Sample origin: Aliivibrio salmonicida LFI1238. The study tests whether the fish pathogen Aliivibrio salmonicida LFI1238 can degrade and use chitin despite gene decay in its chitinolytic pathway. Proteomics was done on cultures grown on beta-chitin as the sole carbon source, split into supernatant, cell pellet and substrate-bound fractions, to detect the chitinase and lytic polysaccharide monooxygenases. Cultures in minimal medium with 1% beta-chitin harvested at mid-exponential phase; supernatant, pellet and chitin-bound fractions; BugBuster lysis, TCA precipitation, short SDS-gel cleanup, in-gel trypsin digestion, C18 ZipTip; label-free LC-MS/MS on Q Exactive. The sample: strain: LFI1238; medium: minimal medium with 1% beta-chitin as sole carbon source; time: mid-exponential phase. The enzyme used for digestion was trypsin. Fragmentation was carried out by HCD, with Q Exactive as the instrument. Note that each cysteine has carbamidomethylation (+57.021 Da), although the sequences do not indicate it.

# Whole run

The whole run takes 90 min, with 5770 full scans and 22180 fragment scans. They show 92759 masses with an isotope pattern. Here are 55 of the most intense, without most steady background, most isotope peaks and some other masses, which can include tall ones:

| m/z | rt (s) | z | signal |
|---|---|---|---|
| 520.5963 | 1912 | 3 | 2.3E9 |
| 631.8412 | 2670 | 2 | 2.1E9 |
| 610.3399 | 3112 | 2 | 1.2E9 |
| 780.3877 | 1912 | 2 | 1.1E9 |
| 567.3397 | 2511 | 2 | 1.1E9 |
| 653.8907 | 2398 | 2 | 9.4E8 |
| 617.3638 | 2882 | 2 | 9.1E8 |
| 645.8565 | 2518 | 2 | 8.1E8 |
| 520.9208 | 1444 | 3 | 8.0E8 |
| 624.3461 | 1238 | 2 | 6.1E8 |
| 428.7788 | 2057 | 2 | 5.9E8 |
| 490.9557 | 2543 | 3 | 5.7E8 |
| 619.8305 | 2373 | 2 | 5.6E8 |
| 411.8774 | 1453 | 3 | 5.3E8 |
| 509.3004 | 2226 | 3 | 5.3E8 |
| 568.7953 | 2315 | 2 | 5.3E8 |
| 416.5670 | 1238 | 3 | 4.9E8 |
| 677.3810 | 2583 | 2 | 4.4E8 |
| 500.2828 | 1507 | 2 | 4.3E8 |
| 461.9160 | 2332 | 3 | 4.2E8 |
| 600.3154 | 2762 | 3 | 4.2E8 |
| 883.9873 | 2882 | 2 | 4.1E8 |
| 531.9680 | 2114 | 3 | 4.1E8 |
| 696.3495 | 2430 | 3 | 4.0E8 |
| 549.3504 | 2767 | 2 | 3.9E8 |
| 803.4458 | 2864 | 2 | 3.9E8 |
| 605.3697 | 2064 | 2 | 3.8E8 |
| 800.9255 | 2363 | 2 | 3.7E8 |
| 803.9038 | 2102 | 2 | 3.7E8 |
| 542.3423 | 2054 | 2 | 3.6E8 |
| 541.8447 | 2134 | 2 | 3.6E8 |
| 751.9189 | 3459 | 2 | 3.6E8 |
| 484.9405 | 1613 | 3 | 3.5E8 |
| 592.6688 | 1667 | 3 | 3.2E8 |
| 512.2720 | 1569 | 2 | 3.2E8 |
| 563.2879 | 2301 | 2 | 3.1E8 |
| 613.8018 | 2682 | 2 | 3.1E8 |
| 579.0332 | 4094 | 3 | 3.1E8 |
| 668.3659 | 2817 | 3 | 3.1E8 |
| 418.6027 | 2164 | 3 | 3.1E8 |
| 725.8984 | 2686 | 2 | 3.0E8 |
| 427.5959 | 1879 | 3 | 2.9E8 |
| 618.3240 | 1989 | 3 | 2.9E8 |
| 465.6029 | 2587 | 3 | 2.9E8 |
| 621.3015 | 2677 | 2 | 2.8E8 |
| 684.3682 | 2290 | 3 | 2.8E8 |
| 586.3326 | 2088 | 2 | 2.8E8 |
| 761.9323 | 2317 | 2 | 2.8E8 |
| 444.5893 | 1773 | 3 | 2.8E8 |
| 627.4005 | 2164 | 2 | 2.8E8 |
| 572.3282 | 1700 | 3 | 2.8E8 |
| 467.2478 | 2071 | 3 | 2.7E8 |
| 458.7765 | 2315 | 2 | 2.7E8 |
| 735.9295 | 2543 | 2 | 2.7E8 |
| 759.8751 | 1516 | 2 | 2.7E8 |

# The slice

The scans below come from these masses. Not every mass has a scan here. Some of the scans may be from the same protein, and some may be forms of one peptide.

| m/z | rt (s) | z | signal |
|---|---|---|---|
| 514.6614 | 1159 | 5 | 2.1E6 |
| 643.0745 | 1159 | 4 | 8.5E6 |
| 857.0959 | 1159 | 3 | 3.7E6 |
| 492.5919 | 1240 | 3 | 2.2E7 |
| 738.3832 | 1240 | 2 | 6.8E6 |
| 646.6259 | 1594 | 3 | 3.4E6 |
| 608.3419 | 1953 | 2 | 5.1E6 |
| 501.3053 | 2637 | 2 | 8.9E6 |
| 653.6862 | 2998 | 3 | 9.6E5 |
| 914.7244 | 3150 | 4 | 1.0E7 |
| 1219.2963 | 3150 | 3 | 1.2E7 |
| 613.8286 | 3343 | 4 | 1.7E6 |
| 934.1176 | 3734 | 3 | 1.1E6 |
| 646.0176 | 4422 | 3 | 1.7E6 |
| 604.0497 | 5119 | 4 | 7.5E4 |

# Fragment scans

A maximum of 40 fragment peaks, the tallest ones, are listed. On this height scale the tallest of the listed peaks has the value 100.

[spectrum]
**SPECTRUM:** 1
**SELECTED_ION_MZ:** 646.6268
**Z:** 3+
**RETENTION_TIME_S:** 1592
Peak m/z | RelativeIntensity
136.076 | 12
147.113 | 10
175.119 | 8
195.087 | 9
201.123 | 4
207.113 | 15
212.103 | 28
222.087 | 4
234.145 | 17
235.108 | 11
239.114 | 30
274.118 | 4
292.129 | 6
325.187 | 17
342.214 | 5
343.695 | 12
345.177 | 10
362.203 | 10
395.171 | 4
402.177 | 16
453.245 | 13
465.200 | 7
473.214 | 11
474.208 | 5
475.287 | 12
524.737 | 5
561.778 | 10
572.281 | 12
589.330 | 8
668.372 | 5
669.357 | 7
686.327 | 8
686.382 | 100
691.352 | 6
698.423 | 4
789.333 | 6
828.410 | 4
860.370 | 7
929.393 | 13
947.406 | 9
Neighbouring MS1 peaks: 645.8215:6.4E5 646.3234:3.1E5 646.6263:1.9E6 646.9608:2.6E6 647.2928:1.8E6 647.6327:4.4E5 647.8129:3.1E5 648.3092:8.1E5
Interpretation: none found

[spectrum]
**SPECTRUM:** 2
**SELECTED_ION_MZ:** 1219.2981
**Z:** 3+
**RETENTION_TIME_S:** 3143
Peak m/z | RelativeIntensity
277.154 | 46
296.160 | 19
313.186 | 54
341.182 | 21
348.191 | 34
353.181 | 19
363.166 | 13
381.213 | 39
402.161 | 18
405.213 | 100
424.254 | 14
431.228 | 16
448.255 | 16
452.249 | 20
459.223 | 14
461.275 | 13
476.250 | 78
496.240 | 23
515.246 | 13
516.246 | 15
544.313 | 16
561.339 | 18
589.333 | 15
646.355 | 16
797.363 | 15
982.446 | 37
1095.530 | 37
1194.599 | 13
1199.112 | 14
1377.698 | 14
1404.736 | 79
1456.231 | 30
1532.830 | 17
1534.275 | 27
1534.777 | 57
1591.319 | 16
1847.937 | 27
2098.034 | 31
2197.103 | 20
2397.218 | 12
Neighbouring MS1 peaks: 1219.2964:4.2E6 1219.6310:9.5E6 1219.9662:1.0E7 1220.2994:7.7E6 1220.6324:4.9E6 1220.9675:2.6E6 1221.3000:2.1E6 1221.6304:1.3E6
Interpretation: YLQALGVSADQISIVSYGEEKPLVLGQTAEDYAK [firm, 99%]
Peaks accounted for:
  277.15 b2
  313.19 internal-LQA
  381.21 y3
  402.16 internal-SADQ
  405.21 b3
  448.26 a4
  459.22 b4-17
  476.25 b4
  496.24 y4
  561.34 a5
  589.33 b5
  646.36 b6
  797.36 y7
  982.45 y9
  1095.53 y10
  1194.60 y11
  1199.11 y22^2
  1404.74 y13
  1456.23 y27^2
  1532.83 y14
  1534.28 y29^2
  1534.78 y29^2 M+1
  1847.94 y17
  2098.03 y19
  2197.10 y20
  2397.22 y22

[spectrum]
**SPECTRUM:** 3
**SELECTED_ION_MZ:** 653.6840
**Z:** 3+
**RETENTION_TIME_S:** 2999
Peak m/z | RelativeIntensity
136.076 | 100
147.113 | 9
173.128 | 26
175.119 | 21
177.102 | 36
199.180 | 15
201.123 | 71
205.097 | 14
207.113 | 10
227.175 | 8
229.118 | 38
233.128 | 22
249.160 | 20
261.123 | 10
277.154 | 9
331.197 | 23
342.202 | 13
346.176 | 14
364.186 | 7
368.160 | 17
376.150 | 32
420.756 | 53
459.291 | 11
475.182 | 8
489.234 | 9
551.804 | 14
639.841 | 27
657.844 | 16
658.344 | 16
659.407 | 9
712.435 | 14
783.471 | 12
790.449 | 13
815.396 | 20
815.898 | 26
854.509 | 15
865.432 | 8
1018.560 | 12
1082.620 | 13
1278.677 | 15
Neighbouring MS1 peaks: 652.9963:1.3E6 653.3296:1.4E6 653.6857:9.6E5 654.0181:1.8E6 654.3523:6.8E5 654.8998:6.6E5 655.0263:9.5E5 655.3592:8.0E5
Interpretation: GFYLSIPYDIMTVKPSK [firm, 99%]
Peaks accounted for:
  136.08 immonium Y
  147.11 y1
  177.10 a2
  205.10 b2
  331.20 y3
  346.18 internal-YLS-18
  364.19 internal-YLS
  368.16 b3
  376.15 internal-PYD
  459.29 y4
  489.23 internal-IPYD
  639.84 y11^2
  659.41 y6
  790.45 y7
  1018.56 y9
  1278.68 y11

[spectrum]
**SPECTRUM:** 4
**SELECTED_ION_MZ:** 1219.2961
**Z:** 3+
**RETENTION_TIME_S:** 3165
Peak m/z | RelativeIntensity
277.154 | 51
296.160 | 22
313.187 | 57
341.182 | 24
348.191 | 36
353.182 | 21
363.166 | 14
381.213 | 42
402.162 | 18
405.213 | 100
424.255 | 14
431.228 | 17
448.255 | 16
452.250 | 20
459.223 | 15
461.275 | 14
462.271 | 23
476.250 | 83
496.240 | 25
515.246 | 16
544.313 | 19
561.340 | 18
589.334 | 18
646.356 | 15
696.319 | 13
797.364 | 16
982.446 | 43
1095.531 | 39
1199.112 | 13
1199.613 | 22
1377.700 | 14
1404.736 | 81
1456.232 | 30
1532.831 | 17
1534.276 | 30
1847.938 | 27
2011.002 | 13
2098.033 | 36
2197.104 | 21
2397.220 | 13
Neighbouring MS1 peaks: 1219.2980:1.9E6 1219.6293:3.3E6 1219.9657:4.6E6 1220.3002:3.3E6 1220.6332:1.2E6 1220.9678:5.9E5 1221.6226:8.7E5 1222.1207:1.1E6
The same precursor as scan 2 and at about the same time. Shared peaks include scan 2's y14, y17, y19, y20, y22, y22^2, y27^2 and y29^2.
Interpretation: YLQALGVSADQISIVSYGEEKPLVLGQTAEDYAK [firm, 99%]
Peaks accounted for:
  277.15 b2
  313.19 internal-LQA
  381.21 y3
  402.16 internal-SADQ
  405.21 b3
  448.26 a4
  459.22 b4-17
  476.25 b4
  496.24 y4
  561.34 a5
  589.33 b5
  646.36 b6
  696.32 y6
  797.36 y7
  982.45 y9
  1095.53 y10
  1199.11 y22^2
  1199.61 y22^2 M+1
  1404.74 y13
  1456.23 y27^2
  1532.83 y14
  1534.28 y29^2
  1847.94 y17
  2011.00 y18
  2098.03 y19
  2197.10 y20
  2397.22 y22

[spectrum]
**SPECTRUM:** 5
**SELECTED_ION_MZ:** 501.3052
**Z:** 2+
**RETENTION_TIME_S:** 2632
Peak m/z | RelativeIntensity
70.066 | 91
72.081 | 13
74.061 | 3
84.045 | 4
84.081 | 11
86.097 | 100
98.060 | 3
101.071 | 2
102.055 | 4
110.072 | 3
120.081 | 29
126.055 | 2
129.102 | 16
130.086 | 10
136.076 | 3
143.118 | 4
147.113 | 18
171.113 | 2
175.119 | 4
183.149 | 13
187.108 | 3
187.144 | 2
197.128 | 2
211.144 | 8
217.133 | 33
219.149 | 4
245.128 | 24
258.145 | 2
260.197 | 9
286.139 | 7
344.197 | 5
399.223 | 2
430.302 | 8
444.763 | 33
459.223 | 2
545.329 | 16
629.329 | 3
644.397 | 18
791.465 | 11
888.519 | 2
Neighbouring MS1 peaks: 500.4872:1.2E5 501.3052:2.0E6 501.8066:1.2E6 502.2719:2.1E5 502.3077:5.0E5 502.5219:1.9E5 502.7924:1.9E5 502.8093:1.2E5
Interpretation: TISNNLVIK [tentative, 50%]; alternatively something else [tentative, 50%]
Peaks accounted for:
  72.08 immonium V
  74.06 a1
  84.08 immonium K-17
  86.10 immonium L/I
  129.10 y1-18
  130.09 y1-17
  147.11 y1
  187.14 a2
  197.13 b2-18
  260.20 y2

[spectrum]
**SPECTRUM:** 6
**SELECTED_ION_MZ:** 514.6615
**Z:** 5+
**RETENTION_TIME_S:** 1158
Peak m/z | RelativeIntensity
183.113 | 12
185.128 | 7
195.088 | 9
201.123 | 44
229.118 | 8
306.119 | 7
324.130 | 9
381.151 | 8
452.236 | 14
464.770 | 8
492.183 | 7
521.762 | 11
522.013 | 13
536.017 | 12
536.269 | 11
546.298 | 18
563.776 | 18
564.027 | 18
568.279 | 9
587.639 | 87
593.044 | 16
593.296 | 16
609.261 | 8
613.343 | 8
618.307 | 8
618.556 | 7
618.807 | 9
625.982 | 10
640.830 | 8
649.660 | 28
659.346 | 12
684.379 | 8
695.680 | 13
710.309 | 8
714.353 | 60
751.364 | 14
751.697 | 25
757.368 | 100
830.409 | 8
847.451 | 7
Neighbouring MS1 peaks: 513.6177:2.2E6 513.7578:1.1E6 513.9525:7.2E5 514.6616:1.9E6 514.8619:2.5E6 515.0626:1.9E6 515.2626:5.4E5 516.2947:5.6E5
Interpretation: VTVEGHADERGTPEYNIALGERR [good, 90%]
Peaks accounted for:
  183.11 b2-18
  185.13 internal-IA
  195.09 internal-GH
  201.12 b2
  229.12 internal-VE
  306.12 internal-EGH-18
  324.13 internal-EGH
  381.15 internal-GHAD
  464.77 y8^2
  546.30 y9^2
  587.64 y15^3
  613.34 y5-17
  625.98 y16^3
  649.66 y17^3
  659.35 y11^2
  684.38 y6-17
  714.35 y19^3
  757.37 y20^3

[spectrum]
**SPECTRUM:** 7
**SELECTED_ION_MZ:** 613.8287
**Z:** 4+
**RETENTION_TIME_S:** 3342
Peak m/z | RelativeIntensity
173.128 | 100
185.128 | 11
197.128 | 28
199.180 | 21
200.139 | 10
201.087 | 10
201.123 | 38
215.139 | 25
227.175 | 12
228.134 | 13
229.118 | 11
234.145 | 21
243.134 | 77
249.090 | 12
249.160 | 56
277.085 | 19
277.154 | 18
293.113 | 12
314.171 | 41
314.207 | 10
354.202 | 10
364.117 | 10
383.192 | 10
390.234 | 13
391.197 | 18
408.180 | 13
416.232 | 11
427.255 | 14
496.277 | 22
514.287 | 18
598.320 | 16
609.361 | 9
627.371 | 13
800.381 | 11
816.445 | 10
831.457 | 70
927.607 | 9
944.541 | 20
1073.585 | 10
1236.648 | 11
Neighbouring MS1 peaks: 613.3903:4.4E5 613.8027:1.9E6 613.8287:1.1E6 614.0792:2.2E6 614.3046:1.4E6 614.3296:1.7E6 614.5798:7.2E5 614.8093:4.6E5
Interpretation: IIEENNSLLTTETVIDAERYK isolated at M+1 [tentative, 40%]; alternatively something else [tentative, 60%]
Peaks accounted for:
  199.18 a2
  227.18 b2
  391.20 y6^2
  800.38 b7

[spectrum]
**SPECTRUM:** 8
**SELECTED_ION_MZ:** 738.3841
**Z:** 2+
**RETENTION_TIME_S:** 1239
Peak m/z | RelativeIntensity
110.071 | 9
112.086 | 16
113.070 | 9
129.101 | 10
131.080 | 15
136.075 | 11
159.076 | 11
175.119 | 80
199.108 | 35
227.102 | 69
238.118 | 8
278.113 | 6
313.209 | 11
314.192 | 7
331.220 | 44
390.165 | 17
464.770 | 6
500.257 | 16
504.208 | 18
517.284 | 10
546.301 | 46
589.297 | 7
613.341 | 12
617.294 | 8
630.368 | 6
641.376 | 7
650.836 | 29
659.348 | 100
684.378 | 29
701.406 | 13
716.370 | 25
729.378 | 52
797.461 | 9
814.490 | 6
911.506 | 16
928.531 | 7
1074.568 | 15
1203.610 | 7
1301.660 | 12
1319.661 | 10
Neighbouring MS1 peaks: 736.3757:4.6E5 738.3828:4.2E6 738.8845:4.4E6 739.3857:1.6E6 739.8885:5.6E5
Relative to scan 6, the neutral mass is about 1093.52 Da lighter. Shared peaks include scan 6's y8^2, y9^2 and y11^2.
Interpretation: GTPEYNIALGERR [firm, 99%]
Peaks accounted for:
  112.09 immonium R-17
  131.08 a2
  136.08 immonium Y
  159.08 b2
  175.12 y1
  199.11 internal-TP
  227.10 internal-PE
  238.12 b3-18
  278.11 internal-YN
  313.21 y2-18
  314.19 y2-17
  331.22 y2
  390.17 internal-PEY
  464.77 y8^2
  500.26 y4-17
  504.21 internal-PEYN
  517.28 y4
  546.30 y9^2
  613.34 y5-17
  617.29 internal-PEYNI
  630.37 y5
  650.84 y11-17^2
  659.35 y11^2
  684.38 y6-17
  701.41 y6
  729.38 parent-18^2
  797.46 y7-17
  814.49 y7
  911.51 y8-17
  928.53 y8
  1074.57 y9-17
  1203.61 y10-17
  1301.66 b12

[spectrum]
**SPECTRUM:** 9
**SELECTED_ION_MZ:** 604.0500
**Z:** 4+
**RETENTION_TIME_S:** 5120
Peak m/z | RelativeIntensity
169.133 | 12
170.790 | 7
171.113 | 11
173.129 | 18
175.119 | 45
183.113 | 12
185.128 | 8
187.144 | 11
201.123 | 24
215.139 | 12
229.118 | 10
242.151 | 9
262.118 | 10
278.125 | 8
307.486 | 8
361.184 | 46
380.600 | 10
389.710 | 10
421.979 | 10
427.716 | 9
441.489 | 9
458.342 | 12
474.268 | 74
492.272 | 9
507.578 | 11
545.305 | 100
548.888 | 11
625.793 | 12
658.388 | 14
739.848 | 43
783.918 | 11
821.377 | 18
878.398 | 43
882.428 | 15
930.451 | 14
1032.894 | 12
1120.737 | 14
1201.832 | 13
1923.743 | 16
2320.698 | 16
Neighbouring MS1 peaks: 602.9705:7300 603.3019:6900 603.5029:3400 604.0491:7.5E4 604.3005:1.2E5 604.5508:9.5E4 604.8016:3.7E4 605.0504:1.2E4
Interpretation: VTVEGHADERGTPEYNIALGER [good, 90%]
Peaks accounted for:
  171.11 internal-LG
  173.13 a2
  175.12 y1
  183.11 b2-18
  185.13 internal-IA
  201.12 b2
  229.12 internal-VE
  242.15 internal-ALG
  361.18 y3
  474.27 y4
  545.31 y5
  658.39 y6
  739.85 b14^2
  821.38 b15^2
  878.40 b16^2

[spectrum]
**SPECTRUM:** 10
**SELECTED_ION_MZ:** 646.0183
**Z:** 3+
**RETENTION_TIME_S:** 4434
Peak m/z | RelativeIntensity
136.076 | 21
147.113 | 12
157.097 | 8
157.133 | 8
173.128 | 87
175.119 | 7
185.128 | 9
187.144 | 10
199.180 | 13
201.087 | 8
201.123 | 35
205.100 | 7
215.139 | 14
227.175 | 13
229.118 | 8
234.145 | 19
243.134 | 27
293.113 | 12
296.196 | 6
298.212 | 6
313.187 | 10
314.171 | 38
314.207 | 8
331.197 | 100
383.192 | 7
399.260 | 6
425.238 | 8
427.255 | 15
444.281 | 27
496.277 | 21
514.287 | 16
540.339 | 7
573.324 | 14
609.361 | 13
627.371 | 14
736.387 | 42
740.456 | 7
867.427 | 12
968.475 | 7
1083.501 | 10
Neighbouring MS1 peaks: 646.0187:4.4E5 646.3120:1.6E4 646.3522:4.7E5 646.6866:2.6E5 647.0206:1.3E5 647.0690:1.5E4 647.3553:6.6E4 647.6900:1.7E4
Interpretation: unassigned

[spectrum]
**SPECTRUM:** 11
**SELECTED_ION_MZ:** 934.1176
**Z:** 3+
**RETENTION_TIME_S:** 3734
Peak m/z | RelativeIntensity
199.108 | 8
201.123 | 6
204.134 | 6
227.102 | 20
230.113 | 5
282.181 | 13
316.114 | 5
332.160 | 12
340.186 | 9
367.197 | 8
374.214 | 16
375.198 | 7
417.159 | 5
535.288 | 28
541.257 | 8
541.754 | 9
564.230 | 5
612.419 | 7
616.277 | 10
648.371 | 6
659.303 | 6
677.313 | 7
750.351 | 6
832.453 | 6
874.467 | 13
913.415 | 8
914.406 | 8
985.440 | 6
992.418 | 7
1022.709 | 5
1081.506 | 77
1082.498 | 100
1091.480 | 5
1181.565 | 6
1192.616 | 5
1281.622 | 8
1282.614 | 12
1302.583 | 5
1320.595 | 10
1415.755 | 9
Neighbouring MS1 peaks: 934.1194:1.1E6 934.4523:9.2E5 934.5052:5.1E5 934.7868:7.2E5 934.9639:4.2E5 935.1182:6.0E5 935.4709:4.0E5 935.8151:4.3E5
Interpretation: no confident match
Several fragments fit a peptide of similar m/z: TAEDFLGEEVTGAVVTVPAYFNDAQR, charge 3, m/z 933.79; its peaks: y3 374.21, b4 417.16, b5 564.23, b6 677.31, y6 750.35, y7 913.42, b9 992.42, y9 1081.51, y11 1281.62, b13 1320.60

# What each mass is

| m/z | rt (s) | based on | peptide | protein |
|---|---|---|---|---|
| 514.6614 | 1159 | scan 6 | VTVEGHADERGTPEYNIALGERR | pal |
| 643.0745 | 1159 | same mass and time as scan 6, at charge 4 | VTVEGHADERGTPEYNIALGERR | pal |
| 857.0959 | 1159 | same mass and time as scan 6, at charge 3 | VTVEGHADERGTPEYNIALGERR | pal |
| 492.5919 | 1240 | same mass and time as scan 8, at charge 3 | GTPEYNIALGERR | pal |
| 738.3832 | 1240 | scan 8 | GTPEYNIALGERR | pal |
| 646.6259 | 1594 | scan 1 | unknown | - |
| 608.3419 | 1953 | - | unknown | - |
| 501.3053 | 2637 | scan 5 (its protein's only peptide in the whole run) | TISNNLVIK (uncertain) | diguanylate cyclase (B6ESW5), if the peptide is right (rests on one peptide) |
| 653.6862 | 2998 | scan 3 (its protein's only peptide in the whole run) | GFYLSIPYDIMTVKPSK | Outer membrane protein (B6EPH7) (rests on one peptide) |
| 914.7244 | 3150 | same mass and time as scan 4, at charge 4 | YLQALGVSADQISIVSYGEEKPLVLGQTAEDYAK | pal |
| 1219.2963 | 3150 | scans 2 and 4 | YLQALGVSADQISIVSYGEEKPLVLGQTAEDYAK | pal |
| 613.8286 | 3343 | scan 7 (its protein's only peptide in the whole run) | IIEENNSLLTTETVIDAERYK isolated at M+1 (only a guess) | Outer membrane protein (B6EPH7), if the peptide is right (rests on one peptide) |
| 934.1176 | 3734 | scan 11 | unknown | - |
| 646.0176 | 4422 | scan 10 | unknown | - |
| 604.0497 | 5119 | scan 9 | VTVEGHADERGTPEYNIALGER | pal |

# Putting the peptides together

- Scans 2, 4, 6, 8 and 9: 4 peptides of Peptidoglycan-associated lipoprotein (pal, B6EGK4). These scans cover residues 115-137 and 144-177 of its 185 residues.